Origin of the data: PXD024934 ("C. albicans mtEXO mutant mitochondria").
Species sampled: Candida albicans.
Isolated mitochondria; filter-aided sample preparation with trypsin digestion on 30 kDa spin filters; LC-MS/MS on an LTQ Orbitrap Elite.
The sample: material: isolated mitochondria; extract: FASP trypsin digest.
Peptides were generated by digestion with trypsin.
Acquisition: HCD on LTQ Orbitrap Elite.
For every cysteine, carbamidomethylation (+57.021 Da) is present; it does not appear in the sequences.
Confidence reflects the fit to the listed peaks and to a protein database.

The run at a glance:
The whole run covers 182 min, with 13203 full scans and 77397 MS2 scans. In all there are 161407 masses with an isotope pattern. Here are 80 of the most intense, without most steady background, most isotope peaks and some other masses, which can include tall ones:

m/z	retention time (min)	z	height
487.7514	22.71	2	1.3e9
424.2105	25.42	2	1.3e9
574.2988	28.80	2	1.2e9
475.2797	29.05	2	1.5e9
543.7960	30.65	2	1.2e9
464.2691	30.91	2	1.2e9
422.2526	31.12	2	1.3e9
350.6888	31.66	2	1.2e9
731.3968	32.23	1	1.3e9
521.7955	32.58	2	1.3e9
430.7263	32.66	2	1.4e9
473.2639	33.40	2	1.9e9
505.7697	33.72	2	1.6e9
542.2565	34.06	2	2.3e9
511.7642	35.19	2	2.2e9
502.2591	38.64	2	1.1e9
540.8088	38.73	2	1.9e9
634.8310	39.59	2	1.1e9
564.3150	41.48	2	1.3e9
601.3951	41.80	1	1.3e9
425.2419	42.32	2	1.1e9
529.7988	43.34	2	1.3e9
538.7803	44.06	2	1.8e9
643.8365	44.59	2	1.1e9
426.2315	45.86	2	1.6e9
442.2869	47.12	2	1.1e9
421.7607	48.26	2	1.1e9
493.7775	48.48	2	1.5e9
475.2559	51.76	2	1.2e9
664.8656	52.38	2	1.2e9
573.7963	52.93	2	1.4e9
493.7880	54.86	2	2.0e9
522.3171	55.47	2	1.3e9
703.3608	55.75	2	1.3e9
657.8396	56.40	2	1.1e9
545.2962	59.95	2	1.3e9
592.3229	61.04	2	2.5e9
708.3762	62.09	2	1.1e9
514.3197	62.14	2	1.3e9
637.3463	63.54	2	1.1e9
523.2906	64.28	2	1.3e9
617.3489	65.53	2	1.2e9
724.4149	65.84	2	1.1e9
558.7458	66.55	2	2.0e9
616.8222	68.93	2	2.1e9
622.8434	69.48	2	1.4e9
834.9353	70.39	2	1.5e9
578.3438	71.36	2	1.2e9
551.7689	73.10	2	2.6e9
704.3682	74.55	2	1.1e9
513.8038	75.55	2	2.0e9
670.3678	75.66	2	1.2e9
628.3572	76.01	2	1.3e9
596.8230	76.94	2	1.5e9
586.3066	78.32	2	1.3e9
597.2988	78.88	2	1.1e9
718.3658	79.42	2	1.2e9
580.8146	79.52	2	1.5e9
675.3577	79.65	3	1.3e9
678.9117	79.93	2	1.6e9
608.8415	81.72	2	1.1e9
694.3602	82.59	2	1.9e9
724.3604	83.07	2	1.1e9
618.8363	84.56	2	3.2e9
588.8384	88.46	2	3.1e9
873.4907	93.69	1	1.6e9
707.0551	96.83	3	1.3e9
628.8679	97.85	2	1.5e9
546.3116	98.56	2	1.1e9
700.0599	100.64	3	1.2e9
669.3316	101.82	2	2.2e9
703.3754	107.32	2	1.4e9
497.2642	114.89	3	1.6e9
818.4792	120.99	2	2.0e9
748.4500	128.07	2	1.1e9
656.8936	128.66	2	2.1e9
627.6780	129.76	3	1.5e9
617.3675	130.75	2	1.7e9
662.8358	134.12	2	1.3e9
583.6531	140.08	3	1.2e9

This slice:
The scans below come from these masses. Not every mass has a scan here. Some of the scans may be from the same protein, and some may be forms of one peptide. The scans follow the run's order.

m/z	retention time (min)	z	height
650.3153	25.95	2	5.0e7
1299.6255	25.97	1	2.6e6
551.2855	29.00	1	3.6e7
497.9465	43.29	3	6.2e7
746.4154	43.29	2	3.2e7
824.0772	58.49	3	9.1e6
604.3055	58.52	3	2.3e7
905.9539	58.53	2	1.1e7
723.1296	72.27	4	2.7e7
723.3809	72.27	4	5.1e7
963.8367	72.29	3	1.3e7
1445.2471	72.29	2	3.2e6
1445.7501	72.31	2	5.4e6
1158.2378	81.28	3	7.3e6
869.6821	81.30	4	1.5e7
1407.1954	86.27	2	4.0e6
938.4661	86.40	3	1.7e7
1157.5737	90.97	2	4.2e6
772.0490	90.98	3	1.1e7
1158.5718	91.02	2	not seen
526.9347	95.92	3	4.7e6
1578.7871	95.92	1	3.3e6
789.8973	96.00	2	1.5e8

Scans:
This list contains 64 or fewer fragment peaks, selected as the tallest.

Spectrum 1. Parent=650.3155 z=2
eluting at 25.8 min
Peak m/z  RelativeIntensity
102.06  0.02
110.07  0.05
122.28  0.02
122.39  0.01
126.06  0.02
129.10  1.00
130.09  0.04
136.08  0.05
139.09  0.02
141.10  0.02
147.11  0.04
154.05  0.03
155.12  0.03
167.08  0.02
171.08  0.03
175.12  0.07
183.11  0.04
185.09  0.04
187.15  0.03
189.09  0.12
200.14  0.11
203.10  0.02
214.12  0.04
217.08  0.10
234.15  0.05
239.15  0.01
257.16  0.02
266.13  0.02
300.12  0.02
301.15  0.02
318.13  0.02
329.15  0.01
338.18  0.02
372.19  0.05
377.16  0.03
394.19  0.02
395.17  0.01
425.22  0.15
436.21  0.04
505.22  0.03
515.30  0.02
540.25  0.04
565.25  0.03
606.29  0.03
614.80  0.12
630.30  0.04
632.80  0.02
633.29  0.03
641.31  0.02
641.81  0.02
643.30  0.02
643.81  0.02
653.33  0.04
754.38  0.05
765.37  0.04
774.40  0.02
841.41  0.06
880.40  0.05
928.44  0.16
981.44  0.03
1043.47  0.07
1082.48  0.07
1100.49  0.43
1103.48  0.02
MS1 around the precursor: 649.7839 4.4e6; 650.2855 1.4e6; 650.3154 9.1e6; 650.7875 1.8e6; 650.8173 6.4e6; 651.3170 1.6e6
ID: AKGDSSTIDSYR (prob. 99%)
Protein: Uncharacterized protein (CAALFM_C600930CA, Q59WV8)
Fragment matches: 136.08 immonium Y, 171.08 internal-ST-H2O, 175.12 y1, 183.11 b2-NH3, 189.09 internal-ST, 200.14 b2, 239.15 b3-H2O, 257.16 b3, 301.15 internal-KGD, 338.18 y2, 372.19 b4, 425.22 y3, 540.25 y4, 606.29 y11-NH3++, 614.80 y11++, 641.31 parent-H2O++, 641.81 parent-H2O++ 13C, 653.33 y5, 754.38 y6, 841.41 y7, 928.44 y8, 1043.47 y9, 1082.48 y10-H2O, 1100.49 y10

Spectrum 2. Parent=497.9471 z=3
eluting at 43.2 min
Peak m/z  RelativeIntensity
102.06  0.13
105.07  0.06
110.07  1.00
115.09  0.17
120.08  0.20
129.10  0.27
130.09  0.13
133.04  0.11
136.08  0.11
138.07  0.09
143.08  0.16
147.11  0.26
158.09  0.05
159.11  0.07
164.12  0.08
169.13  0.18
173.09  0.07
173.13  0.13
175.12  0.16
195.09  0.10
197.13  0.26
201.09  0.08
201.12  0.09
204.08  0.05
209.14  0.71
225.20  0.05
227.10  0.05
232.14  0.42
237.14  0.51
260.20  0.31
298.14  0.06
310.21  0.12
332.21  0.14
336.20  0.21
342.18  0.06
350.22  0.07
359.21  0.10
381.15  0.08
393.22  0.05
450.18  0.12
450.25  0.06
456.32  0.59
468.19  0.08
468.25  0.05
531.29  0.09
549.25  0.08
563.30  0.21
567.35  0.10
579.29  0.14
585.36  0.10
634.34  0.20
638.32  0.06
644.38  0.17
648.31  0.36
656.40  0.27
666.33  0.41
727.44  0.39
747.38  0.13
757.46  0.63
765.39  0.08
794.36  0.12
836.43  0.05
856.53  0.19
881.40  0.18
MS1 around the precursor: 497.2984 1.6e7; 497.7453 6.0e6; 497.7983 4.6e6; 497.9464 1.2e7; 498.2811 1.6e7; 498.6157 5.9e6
ID: VVHGGESVAAEPVLK (prob. 99%)
Protein: Uncharacterized protein (CAALFM_C600930CA, Q59WV8)
Fragment matches: 102.06 immonium E, 110.07 immonium H, 129.10 y1-H2O, 130.09 y1-NH3, 147.11 y1, 260.20 y2, 298.14 internal-AEP, 310.21 internal-PVL, 336.20 b3, 381.15 internal-HGGE, 393.22 b4, 450.25 b5, 456.32 y4, 567.35 y5-H2O, 579.29 b6, 585.36 y5, 648.31 b7-H2O, 656.40 y6, 666.33 b7, 727.44 y7, 747.38 b8-H2O, 765.39 b8, 836.43 b9
Probably mixed in: HVILLADGR, 2+, precursor 497.30. Ions: 175.12 y1, 232.14 y2, 237.14 b2, 350.22 b3, 531.29 y5, 644.38 y6, 757.46 y7, 856.53 y8

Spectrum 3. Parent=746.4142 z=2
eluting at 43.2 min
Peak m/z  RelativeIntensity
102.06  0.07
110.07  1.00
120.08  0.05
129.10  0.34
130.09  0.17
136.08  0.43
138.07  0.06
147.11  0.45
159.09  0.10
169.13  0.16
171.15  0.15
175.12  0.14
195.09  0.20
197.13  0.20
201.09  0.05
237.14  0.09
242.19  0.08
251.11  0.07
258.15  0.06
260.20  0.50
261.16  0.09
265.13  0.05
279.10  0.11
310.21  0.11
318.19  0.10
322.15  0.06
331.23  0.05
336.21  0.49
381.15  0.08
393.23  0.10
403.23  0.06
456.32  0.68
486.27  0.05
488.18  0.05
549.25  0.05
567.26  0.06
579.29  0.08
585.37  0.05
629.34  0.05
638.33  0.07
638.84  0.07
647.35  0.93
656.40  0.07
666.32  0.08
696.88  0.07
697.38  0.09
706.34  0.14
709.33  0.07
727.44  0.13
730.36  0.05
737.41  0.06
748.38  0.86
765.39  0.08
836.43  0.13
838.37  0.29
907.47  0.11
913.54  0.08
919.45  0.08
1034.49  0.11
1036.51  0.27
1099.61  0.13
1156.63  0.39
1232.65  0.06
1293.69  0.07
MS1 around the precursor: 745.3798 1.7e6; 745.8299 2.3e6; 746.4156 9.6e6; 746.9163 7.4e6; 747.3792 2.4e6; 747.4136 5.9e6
The same neutral mass as scan 2, at another charge and at about the same time. Recurring here: scan 2's b8, b9, y1, y2, y4, y5, y6 and y7.
ID: VVHGGESVAAEPVLK (prob. 99%)
Protein: Uncharacterized protein (CAALFM_C600930CA, Q59WV8)
Fragment matches: 102.06 immonium E, 110.07 immonium H, 129.10 y1-H2O, 130.09 y1-NH3, 147.11 y1, 169.13 internal-PV-CO, 171.15 a2, 195.09 internal-HG, 197.13 internal-PV, 201.09 internal-AE, 237.14 internal-VH, 242.19 y2-H2O, 258.15 internal-SVA, 260.20 y2, 310.21 internal-PVL, 318.19 b3-H2O, 336.21 b3, 381.15 internal-HGGE, 393.23 b4, 456.32 y4, 579.29 b6, 585.37 y5, 647.35 y13++, 656.40 y6, 666.32 b7, 696.88 y14++, 697.38 y14++ 13C, 727.44 y7, 737.41 parent-H2O++, 765.39 b8, 836.43 b9, 907.47 b10, 913.54 y9, 1036.51 b11, 1099.61 y11, 1156.63 y12, 1293.69 y13

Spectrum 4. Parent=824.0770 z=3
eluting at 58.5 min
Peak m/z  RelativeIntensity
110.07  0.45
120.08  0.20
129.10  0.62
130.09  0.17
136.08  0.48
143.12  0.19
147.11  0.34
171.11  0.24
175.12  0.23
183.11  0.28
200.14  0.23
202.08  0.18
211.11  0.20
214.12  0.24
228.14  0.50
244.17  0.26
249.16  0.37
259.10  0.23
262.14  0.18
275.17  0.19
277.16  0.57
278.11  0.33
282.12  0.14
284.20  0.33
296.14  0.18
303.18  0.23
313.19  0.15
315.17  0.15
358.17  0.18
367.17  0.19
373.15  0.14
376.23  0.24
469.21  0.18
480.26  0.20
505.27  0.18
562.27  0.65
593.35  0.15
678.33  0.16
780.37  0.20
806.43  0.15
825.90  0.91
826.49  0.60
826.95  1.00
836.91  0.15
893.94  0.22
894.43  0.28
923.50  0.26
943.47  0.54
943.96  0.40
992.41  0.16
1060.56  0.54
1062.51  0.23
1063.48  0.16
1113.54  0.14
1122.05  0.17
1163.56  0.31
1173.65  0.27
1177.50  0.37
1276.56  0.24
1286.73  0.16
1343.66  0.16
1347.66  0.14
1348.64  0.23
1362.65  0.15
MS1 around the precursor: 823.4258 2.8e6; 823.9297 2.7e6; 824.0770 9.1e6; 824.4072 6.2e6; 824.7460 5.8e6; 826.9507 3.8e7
ID: INSGNVVNLSEGEVDHKTESVDK (prob. 99%)
Protein: Uncharacterized protein (CAALFM_C600930CA, Q59WV8)
Fragment matches: 110.07 immonium H, 129.10 y1-H2O, 130.09 y1-NH3, 147.11 y1, 200.14 a2, 211.11 b2-NH3, 228.14 b2, 259.10 internal-NSG, 262.14 y2, 313.19 internal-NVV, 315.17 b3, 358.17 internal-SGNV, 373.15 internal-NSGN, 469.21 b5-NH3, 480.26 internal-VDHK, 678.33 y6, 780.37 y14++, 806.43 y7, 836.91 y15++, 893.94 y16++, 894.43 y16++ 13C, 1113.54 y21-NH3++, 1122.05 y21++, 1343.66 y12

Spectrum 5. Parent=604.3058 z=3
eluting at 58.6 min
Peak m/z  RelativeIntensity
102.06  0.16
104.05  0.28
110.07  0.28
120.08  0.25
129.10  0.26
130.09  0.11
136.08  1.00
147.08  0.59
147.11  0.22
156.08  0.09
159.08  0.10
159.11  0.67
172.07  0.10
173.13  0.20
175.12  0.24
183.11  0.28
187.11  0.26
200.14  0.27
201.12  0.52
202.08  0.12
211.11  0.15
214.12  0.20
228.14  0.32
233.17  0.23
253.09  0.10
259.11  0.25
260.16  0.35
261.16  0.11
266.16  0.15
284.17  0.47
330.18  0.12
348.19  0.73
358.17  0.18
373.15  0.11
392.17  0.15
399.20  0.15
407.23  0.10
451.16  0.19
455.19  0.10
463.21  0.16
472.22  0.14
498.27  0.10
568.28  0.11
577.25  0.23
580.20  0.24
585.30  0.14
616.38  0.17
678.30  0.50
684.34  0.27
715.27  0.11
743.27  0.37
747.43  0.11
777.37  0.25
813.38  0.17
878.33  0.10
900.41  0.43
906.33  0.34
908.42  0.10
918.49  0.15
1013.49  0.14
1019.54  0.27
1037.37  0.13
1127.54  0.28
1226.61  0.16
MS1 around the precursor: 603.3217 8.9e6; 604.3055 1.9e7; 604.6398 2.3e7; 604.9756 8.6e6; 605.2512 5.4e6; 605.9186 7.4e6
Relative to scan 4, this peptide measures about 659.31 Da lighter. Shared peaks include that scan's b2 and y1. Moved by the same mass: that scan's y12 to 684.34 (y6 here).
ID: INSGNVVNLSEGEVDHK (prob. 99%)
Protein: Uncharacterized protein (CAALFM_C600930CA, Q59WV8)
Fragment matches: 102.06 immonium E, 110.07 immonium H, 129.10 y1-H2O, 130.09 y1-NH3, 147.11 y1, 200.14 a2, 211.11 b2-NH3, 228.14 b2, 259.11 internal-NSG, 266.16 y2-H2O, 284.17 y2, 358.17 internal-SGNV, 373.15 internal-NSGN, 399.20 y3, 498.27 y4, 568.28 b6-NH3, 585.30 b6, 684.34 y6, 813.38 y7, 900.41 y8, 1013.49 y9, 1127.54 y10, 1226.61 y11

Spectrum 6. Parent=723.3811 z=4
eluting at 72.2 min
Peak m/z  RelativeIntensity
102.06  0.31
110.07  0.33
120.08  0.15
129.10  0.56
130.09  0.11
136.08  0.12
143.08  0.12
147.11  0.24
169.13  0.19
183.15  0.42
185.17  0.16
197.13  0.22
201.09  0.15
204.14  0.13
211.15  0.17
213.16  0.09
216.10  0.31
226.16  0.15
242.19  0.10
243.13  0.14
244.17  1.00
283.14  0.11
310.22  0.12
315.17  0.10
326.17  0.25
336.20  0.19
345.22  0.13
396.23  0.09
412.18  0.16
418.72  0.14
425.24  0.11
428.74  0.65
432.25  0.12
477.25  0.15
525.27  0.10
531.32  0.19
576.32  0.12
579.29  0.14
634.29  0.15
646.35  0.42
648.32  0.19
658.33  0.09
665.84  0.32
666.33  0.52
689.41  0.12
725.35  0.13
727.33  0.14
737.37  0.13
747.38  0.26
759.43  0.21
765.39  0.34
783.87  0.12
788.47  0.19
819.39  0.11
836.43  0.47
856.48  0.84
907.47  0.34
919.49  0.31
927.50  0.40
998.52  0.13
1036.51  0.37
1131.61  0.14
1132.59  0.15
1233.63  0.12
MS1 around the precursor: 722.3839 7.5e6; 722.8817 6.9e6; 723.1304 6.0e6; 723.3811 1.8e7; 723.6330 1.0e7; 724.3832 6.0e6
ID: VVHGGESVAAEPVLKEDTGSAPIDVSTPK isolated at M+1 (prob. 99%)
Protein: Uncharacterized protein (CAALFM_C600930CA, Q59WV8)
Fragment matches: 102.06 immonium E, 110.07 immonium H, 129.10 y1-H2O, 130.09 y1-NH3, 143.08 internal-AA, 147.11 y1, 169.13 internal-PV-CO, 183.15 internal-PI-CO, 185.17 internal-VL-CO, 197.13 internal-PV, 201.09 internal-AE, 211.15 internal-PI, 213.16 internal-VL, 216.10 internal-GSA, 226.16 y2-H2O, 242.19 internal-LK, 244.17 y2, 310.22 internal-PVL, 326.17 internal-EPV, 336.20 b3, 345.22 y3, 418.72 b9++, 425.24 internal-PIDV, 428.74 y8++, 432.25 y4, 531.32 y5, 579.29 b6, 646.35 y6, 648.32 b7-H2O, 747.38 b8-H2O, 759.43 y7, 765.39 b8, 836.43 b9, 856.48 y8, 907.47 b10, 1036.51 b11

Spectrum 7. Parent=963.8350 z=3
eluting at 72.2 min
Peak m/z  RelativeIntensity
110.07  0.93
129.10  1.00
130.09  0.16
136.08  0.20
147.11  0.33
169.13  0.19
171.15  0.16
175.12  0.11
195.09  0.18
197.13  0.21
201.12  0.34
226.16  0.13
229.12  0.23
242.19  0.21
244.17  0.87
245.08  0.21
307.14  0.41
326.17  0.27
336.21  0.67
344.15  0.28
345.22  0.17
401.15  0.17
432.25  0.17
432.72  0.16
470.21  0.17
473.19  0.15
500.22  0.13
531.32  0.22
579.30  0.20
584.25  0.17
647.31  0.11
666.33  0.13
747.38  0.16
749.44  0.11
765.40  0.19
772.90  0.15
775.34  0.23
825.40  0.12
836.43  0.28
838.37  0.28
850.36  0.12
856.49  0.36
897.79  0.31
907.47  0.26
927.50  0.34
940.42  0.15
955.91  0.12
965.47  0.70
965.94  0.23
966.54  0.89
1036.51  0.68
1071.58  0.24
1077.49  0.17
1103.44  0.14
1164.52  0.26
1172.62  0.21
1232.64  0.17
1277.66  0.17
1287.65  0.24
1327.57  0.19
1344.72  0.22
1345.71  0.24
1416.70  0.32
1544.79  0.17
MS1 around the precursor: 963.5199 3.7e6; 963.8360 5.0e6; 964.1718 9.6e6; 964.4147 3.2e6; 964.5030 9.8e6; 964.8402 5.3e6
Compared with scan 2, the neutral mass is about 1397.66 Da heavier. Shared peaks include that scan's b3, b6, b7, b8, b9 and y1.
ID: VVHGGESVAAEPVLKEDTGSAPIDVSTPK (prob. 99%)
Protein: Uncharacterized protein (CAALFM_C600930CA, Q59WV8)
Fragment matches: 110.07 immonium H, 129.10 y1-H2O, 130.09 y1-NH3, 147.11 y1, 169.13 internal-PV-CO, 171.15 a2, 195.09 internal-HG, 197.13 internal-PV, 226.16 y2-H2O, 242.19 internal-LK, 244.17 y2, 245.08 internal-ED, 326.17 internal-EPV, 336.21 b3, 345.22 y3, 432.25 y4, 531.32 y5, 579.30 b6, 666.33 b7, 747.38 b8-H2O, 765.40 b8, 772.90 y15++, 836.43 b9, 856.49 y8, 897.79 y27+++, 907.47 b10, 1036.51 b11, 1071.58 y11, 1172.62 y12, 1232.64 b13, 1277.66 y26++, 1287.65 y13, 1345.71 b14, 1416.70 y14, 1544.79 y15
Probably mixed in: DLDEQYSHDLQNYCK, 2+, precursor 964.42. Ions: 229.12 b2, 307.14 y2, 344.15 b3, 470.21 y3, 473.19 b4, 584.25 y4, 825.40 y6, 940.42 y7, 1077.49 y8, 1103.44 b9, 1164.52 y9

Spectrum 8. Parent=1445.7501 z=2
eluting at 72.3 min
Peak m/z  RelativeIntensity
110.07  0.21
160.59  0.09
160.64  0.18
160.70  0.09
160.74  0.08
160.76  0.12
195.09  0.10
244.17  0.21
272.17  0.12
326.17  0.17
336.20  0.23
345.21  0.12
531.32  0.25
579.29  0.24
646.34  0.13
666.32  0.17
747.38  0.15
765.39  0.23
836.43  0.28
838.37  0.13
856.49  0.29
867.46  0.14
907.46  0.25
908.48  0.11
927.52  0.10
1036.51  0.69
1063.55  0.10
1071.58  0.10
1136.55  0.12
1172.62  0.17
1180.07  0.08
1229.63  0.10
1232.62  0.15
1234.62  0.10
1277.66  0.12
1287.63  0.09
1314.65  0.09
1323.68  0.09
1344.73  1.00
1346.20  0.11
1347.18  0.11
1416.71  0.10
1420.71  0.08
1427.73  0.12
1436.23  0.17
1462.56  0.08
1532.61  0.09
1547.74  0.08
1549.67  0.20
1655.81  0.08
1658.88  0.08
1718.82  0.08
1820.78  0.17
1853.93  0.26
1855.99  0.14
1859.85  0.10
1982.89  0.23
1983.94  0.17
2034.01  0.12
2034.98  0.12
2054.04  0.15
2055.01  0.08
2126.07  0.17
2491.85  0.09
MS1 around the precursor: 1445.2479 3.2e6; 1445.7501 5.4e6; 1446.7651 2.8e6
ID: VVHGGESVAAEPVLKEDTGSAPIDVSTPK isolated at M+1 (prob. 99%)
Protein: Uncharacterized protein (CAALFM_C600930CA, Q59WV8)
Fragment matches: 110.07 immonium H, 195.09 internal-HG, 244.17 y2, 326.17 internal-EPV, 336.20 b3, 345.21 y3, 531.32 y5, 579.29 b6, 646.34 y6, 666.32 b7, 747.38 b8-H2O, 765.39 b8, 836.43 b9, 856.49 y8, 907.46 b10, 927.52 y9, 1036.51 b11, 1071.58 y11, 1172.62 y12, 1180.07 b24++, 1229.63 b25++, 1232.62 b13, 1277.66 y26++, 1287.63 y13, 1314.65 b27-H2O++, 1323.68 b27++, 1346.20 y27++, 1416.71 y14, 1436.23 parent-H2O++, 2034.01 b21, 2054.04 y20

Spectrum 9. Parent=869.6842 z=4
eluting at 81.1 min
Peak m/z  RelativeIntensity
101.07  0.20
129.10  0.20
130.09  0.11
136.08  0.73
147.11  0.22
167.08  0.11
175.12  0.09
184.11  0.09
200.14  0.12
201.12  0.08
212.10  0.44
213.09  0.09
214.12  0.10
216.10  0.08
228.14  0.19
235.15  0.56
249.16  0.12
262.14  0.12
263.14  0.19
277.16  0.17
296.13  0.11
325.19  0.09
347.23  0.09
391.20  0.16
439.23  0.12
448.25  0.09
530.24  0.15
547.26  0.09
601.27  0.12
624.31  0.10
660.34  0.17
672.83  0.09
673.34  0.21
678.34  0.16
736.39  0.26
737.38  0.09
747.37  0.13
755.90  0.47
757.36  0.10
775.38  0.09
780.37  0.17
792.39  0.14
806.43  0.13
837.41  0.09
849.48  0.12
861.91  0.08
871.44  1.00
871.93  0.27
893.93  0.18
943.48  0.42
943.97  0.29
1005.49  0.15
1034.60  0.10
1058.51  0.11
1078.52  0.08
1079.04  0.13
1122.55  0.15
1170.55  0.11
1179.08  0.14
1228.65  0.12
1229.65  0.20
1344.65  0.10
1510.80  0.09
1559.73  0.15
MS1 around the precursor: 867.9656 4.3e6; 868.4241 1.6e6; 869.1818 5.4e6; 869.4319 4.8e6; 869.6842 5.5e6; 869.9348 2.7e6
ID: YVQSSINPNINSGNVVNLSEGEVDHKTESVDK isolated at M+3 (prob. 80%)
Protein: Uncharacterized protein (CAALFM_C600930CA, Q59WV8), if the peptide is right
Fragment matches: 101.07 immonium Q, 129.10 y1-H2O, 130.09 y1-NH3, 136.08 immonium Y, 147.11 y1, 184.11 internal-NP-CO, 200.14 internal-VQ-CO, 201.12 internal-SI, 212.10 internal-NP, 214.12 internal-NV, 216.10 internal-QS, 228.14 internal-VQ, 235.15 a2, 262.14 y2, 263.14 b2, 325.19 internal-INP, 391.20 b3, 439.23 internal-INPN, 448.25 y4, 547.26 b5-H2O, 660.34 b6-H2O, 678.34 b6, 775.38 b7-NH3, 780.37 y14++, 792.39 b7, 806.43 y7, 871.44 b8-H2O, 893.93 y16++, 943.48 y8, 1058.51 y9, 1078.52 y20++, 1170.55 y22-NH3++, 1179.08 y22++, 1559.73 y14

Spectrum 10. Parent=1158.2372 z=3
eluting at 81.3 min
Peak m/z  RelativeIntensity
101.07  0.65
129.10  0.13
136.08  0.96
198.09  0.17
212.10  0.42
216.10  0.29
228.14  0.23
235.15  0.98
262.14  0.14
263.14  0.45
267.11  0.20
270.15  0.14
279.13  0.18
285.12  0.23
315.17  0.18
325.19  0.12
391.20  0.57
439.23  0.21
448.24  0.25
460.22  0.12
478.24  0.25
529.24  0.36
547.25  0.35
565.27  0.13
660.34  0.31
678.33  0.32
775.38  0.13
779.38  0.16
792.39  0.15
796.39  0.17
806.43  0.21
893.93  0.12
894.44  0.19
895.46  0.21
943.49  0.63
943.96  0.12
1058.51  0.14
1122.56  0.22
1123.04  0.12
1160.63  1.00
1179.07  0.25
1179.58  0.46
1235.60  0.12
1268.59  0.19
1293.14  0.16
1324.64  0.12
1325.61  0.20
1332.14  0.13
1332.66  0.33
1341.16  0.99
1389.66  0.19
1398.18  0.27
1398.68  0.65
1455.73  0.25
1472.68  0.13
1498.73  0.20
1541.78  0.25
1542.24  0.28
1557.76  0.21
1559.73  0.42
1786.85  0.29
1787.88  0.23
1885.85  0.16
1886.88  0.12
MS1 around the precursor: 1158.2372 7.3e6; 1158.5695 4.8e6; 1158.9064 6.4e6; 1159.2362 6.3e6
Compared with scan 4, this peptide measures about 1002.48 Da heavier. Shared peaks include scan 4's y2, y7 and y16++.
ID: YVQSSINPNINSGNVVNLSEGEVDHKTESVDK (prob. 99%)
Protein: Uncharacterized protein (CAALFM_C600930CA, Q59WV8)
Fragment matches: 101.07 immonium Q, 129.10 y1-H2O, 136.08 immonium Y, 198.09 internal-QS-H2O, 212.10 internal-NP, 216.10 internal-QS, 228.14 internal-VQ, 235.15 a2, 262.14 y2, 263.14 b2, 315.17 internal-VQS, 325.19 internal-INP, 391.20 b3, 439.23 internal-INPN, 448.24 y4, 460.22 b4-H2O, 478.24 b4, 547.25 b5-H2O, 565.27 b5, 660.34 b6-H2O, 775.38 b7-NH3, 792.39 b7, 806.43 y7, 893.93 y16++, 894.44 y16++ 13C, 943.49 y8, 1058.51 y9, 1179.07 y22++, 1179.58 y22++ 13C, 1235.60 y23++, 1332.14 y25-H2O++, 1332.66 y25-NH3++, 1341.16 y25++, 1389.66 b26-NH3++, 1398.18 b26++, 1398.68 b26++ 13C, 1472.68 y13, 1541.78 y29++, 1559.73 y14, 1786.85 y16

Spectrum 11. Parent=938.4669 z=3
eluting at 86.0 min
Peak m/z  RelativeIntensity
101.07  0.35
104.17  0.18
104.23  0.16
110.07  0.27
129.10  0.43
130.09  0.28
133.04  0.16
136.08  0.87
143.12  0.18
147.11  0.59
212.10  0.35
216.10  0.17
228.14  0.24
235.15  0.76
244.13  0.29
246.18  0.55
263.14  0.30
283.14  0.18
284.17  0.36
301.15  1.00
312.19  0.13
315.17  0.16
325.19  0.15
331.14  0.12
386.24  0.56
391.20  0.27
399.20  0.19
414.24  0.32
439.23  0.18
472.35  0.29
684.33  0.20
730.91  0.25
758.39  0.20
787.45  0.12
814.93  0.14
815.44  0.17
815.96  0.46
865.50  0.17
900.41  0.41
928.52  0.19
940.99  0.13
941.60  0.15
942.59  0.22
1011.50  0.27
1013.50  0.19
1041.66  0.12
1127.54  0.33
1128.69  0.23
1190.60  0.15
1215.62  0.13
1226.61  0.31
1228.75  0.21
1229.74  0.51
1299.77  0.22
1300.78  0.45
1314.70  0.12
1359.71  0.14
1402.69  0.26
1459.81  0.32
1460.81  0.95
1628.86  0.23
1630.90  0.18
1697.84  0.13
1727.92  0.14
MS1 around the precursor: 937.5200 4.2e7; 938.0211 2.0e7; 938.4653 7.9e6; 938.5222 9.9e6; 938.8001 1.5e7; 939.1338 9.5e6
Against scan 10, the neutral mass is about 659.31 Da lighter. The peaks in common include that scan's b2 and b3. Shifted by that mass: scan 10's y7 to 147.11 (y1 here), y8 to 284.17 (y2 here), y9 to 399.20 (y3 here), y14 to 900.41 (y8 here), y16 to 1127.54 (y10 here).
ID: YVQSSINPNINSGNVVNLSEGEVDHK (prob. 90%)
Protein: Uncharacterized protein (CAALFM_C600930CA, Q59WV8)
Fragment matches: 101.07 immonium Q, 110.07 immonium H, 129.10 y1-H2O, 130.09 y1-NH3, 136.08 immonium Y, 147.11 y1, 235.15 a2, 263.14 b2, 284.17 y2, 315.17 internal-VQS, 325.19 internal-INP, 391.20 b3, 399.20 y3, 439.23 internal-INPN, 684.33 y6, 900.41 y8, 1011.50 y19++, 1013.50 y9, 1127.54 y10, 1226.61 y11
Probably mixed in: SGVGICATSVTRPDLLVK, 2+, precursor 937.02. Ions: 244.13 b3, 246.18 y2, 301.15 b4, 414.24 b5, 472.35 y4, 1299.77 y12, 1459.81 y13

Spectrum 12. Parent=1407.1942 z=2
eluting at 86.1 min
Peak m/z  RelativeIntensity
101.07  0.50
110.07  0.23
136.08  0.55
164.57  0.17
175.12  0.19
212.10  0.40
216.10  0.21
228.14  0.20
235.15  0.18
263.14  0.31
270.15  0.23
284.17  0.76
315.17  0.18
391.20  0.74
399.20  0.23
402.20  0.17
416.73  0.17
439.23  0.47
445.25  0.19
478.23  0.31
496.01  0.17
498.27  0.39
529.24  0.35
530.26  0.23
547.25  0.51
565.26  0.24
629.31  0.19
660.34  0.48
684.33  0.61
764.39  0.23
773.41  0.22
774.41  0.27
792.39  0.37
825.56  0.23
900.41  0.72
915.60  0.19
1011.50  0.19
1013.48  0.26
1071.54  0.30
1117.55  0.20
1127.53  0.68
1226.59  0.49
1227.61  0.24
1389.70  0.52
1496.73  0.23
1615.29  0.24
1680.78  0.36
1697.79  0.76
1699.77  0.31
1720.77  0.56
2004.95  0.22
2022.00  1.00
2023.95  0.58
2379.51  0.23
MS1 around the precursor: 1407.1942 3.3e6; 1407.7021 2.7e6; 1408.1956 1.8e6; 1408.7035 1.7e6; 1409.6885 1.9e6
The same neutral mass as scan 11, in a different charge state and at about the same time. The peaks in common include that scan's y2, y3, y6, y8, y9, y10, y11 and y19++.
ID: YVQSSINPNINSGNVVNLSEGEVDHK (prob. 99%)
Protein: Uncharacterized protein (CAALFM_C600930CA, Q59WV8)
Fragment matches: 101.07 immonium Q, 110.07 immonium H, 136.08 immonium Y, 212.10 internal-NP, 216.10 internal-QS, 228.14 internal-VQ, 235.15 a2, 263.14 b2, 284.17 y2, 315.17 internal-VQS, 391.20 b3, 399.20 y3, 439.23 internal-INPN, 478.23 b4, 498.27 y4, 547.25 b5-H2O, 565.26 b5, 660.34 b6-H2O, 684.33 y6, 792.39 b7, 900.41 y8, 1011.50 y19++, 1013.48 y9, 1127.53 y10, 1226.59 y11, 1496.73 y14, 1680.78 y16-NH3, 1697.79 y16, 2004.95 y19-NH3, 2022.00 y19

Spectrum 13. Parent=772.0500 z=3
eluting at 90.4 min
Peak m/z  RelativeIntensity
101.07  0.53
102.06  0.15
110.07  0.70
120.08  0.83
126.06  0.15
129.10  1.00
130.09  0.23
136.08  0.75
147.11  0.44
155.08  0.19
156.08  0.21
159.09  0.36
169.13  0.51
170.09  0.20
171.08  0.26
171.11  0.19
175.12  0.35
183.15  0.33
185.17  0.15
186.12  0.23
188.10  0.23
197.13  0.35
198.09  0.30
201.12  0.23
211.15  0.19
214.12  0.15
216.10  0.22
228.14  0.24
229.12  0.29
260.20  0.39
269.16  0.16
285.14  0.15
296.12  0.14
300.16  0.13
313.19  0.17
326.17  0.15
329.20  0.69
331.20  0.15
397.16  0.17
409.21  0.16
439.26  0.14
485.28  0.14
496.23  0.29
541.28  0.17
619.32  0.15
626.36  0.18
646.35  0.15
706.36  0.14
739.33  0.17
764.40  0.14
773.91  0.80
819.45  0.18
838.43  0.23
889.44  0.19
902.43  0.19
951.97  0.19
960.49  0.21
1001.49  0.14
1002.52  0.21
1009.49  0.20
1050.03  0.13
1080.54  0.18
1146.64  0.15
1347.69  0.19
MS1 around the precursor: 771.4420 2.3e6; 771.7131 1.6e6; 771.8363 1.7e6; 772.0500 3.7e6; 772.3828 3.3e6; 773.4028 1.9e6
ID: QSPVVEDIEHDNLTYQGEIK (prob. 90%)
Protein: Uncharacterized protein (CAALFM_C600930CA, Q59WV8)
Fragment matches: 101.07 a1, 102.06 immonium E, 110.07 immonium H, 129.10 y1-H2O, 130.09 y1-NH3, 136.08 immonium Y, 147.11 y1, 188.10 a2, 198.09 b2-H2O, 216.10 b2, 260.20 y2, 296.12 b3-NH3, 300.16 internal-GEI, 838.43 y7, 902.43 y15++, 951.97 y16++, 1001.49 y17++, 1050.03 y18++

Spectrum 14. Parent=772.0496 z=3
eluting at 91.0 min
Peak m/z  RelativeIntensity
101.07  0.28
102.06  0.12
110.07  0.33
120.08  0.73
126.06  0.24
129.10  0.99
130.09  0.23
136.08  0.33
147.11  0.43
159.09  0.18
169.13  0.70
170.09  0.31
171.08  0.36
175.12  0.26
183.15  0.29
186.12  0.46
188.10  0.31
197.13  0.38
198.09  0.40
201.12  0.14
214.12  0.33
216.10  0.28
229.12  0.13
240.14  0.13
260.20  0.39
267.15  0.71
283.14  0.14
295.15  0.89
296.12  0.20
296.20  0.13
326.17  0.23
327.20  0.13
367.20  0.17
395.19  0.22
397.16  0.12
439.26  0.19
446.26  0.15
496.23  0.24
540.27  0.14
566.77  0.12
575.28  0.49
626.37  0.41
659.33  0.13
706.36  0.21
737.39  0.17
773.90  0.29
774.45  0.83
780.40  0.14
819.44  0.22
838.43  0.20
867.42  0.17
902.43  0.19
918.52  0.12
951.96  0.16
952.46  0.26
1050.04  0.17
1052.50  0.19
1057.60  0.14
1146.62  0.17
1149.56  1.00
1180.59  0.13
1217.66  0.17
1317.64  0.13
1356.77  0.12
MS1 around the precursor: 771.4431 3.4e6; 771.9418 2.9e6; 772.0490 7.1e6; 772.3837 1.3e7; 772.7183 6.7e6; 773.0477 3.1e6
Same precursor as scan 13. The peaks in common include scan 13's b2, y1, y2, y7, y15++, y16++ and y18++.
ID: QSPVVEDIEHDNLTYQGEIK (prob. 99%)
Protein: Uncharacterized protein (CAALFM_C600930CA, Q59WV8)
Fragment matches: 101.07 a1, 102.06 immonium E, 110.07 immonium H, 129.10 y1-H2O, 130.09 y1-NH3, 136.08 immonium Y, 147.11 y1, 188.10 a2, 198.09 b2-H2O, 216.10 b2, 260.20 y2, 295.15 b3-H2O, 296.12 b3-NH3, 296.20 internal-PVV, 395.19 b4-NH3, 446.26 y4, 540.27 internal-PVVED, 659.33 y11++, 737.39 y6, 780.40 y13++, 838.43 y7, 902.43 y15++, 951.96 y16++, 952.46 y16++ 13C, 1050.04 y18++, 1180.59 y10, 1317.64 y11
Probably mixed in: GKPIDLVISGPNFGK, 2+, precursor 771.44. Ions: 186.12 b2, 706.36 y7, 819.44 y8, 1146.62 y11, 1356.77 y13

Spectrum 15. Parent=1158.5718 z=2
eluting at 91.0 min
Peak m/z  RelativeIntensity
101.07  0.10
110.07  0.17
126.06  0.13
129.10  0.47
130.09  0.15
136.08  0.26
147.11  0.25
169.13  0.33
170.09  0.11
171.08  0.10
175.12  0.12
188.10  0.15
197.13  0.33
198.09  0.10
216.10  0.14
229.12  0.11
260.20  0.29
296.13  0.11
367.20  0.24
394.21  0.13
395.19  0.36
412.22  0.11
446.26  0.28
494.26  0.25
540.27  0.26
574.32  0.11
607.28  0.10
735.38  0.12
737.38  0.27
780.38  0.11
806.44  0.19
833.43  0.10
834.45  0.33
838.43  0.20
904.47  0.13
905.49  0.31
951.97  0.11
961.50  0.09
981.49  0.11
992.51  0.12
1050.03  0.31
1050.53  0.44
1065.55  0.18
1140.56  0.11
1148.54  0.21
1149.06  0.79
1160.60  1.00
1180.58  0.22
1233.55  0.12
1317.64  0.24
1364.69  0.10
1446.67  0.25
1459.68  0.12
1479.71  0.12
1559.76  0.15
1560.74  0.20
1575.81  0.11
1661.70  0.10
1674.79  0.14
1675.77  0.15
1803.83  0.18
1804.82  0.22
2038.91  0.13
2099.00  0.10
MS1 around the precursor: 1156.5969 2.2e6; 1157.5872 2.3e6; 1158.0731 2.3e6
ID: QSPVVEDIEHDNLTYQGEIK isolated at M+2 (prob. 99%)
Protein: Uncharacterized protein (CAALFM_C600930CA, Q59WV8)
Fragment matches: 101.07 a1, 110.07 immonium H, 129.10 y1-H2O, 130.09 y1-NH3, 136.08 immonium Y, 147.11 y1, 169.13 internal-PV-CO, 188.10 a2, 197.13 internal-PV, 198.09 b2-H2O, 216.10 b2, 260.20 y2, 296.13 b3-NH3, 394.21 b4-H2O, 395.19 b4-NH3, 412.22 b4, 446.26 y4, 494.26 b5-NH3, 540.27 internal-PVVED, 574.32 y5, 737.38 y6, 780.38 y13++, 838.43 y7, 951.97 y16++, 1050.03 y18++, 1050.53 y18++ 13C, 1065.55 y9, 1148.54 parent-H2O++, 1149.06 parent-NH3++, 1180.58 y10, 1317.64 y11, 1446.67 y12, 1459.68 b13-NH3, 1559.76 y13, 1560.74 b14-NH3, 1674.79 y14, 1803.83 y15, 2099.00 y18

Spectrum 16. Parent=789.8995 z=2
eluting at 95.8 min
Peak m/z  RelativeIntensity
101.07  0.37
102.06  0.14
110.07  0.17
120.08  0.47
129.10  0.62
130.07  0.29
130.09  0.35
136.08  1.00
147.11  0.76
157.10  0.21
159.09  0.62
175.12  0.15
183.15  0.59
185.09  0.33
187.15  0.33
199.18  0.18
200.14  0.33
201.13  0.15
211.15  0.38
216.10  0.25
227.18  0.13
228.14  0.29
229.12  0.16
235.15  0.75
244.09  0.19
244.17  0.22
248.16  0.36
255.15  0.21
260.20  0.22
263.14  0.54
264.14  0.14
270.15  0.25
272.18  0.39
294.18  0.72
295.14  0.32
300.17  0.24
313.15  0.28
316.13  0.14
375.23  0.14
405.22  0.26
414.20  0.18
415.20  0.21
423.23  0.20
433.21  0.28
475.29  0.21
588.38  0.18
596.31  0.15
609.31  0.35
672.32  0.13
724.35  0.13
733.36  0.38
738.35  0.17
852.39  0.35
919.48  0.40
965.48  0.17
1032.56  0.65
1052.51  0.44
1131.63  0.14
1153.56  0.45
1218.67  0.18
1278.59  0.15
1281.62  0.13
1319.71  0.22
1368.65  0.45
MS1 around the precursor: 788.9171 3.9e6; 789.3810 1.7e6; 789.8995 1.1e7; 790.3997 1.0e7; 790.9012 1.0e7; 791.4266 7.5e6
ID: LPSQTSINEWEFK (prob. 99%)
Protein: Uncharacterized protein (CAALFM_C600930CA, Q59WV8)
Fragment matches: 101.07 immonium Q, 102.06 immonium E, 120.08 immonium F, 129.10 y1-H2O, 130.09 y1-NH3, 147.11 y1, 159.09 immonium W, 183.15 a2, 211.15 b2, 294.18 y2, 295.14 internal-PSQ-H2O, 313.15 internal-PSQ, 405.22 y3-H2O, 414.20 internal-PSQT, 423.23 y3, 596.31 b6-H2O, 609.31 y4, 724.35 y12-H2O++, 733.36 y12++, 738.35 y5, 852.39 y6, 965.48 y7, 1052.51 y8, 1153.56 y9, 1281.62 y10, 1368.65 y11

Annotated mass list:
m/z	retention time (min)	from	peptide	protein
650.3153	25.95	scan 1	AKGDSSTIDSYR	Uncharacterized protein (Q59WV8)
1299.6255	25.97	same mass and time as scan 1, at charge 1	AKGDSSTIDSYR	Uncharacterized protein (Q59WV8)
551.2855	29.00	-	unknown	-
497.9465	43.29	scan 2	VVHGGESVAAEPVLK	Uncharacterized protein (Q59WV8)
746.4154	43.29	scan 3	VVHGGESVAAEPVLK	Uncharacterized protein (Q59WV8)
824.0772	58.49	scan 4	INSGNVVNLSEGEVDHKTESVDK	Uncharacterized protein (Q59WV8)
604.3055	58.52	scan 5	INSGNVVNLSEGEVDHK	Uncharacterized protein (Q59WV8)
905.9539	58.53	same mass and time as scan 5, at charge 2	INSGNVVNLSEGEVDHK	Uncharacterized protein (Q59WV8)
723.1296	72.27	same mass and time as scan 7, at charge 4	VVHGGESVAAEPVLKEDTGSAPIDVSTPK	Uncharacterized protein (Q59WV8)
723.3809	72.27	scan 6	VVHGGESVAAEPVLKEDTGSAPIDVSTPK isolated at M+1	Uncharacterized protein (Q59WV8)
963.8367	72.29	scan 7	VVHGGESVAAEPVLKEDTGSAPIDVSTPK	Uncharacterized protein (Q59WV8)
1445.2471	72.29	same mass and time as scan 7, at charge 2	VVHGGESVAAEPVLKEDTGSAPIDVSTPK	Uncharacterized protein (Q59WV8)
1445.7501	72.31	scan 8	VVHGGESVAAEPVLKEDTGSAPIDVSTPK isolated at M+1	Uncharacterized protein (Q59WV8)
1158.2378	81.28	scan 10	YVQSSINPNINSGNVVNLSEGEVDHKTESVDK	Uncharacterized protein (Q59WV8)
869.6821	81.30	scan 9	YVQSSINPNINSGNVVNLSEGEVDHKTESVDK isolated at M+3 (uncertain)	Uncharacterized protein (Q59WV8), if the peptide is right
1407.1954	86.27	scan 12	YVQSSINPNINSGNVVNLSEGEVDHK	Uncharacterized protein (Q59WV8)
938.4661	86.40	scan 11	YVQSSINPNINSGNVVNLSEGEVDHK	Uncharacterized protein (Q59WV8)
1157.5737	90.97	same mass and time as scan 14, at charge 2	QSPVVEDIEHDNLTYQGEIK	Uncharacterized protein (Q59WV8)
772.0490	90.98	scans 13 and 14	QSPVVEDIEHDNLTYQGEIK	Uncharacterized protein (Q59WV8)
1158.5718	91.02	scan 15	QSPVVEDIEHDNLTYQGEIK isolated at M+2	Uncharacterized protein (Q59WV8)
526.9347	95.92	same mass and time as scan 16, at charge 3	LPSQTSINEWEFK	Uncharacterized protein (Q59WV8)
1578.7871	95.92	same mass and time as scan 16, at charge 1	LPSQTSINEWEFK	Uncharacterized protein (Q59WV8)
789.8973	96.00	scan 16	LPSQTSINEWEFK	Uncharacterized protein (Q59WV8)

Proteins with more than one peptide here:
- Scans 1, 2, 3, 4, 5, 6, 7, 8, 10, 11, 12, 13, 14, 15 and 16: 9 peptides of Uncharacterized protein (CAALFM_C600930CA, Q59WV8). These scans cover residues 34-58, 112-140 and 163-214 of its 244 residues. Scan 9 may belong here too.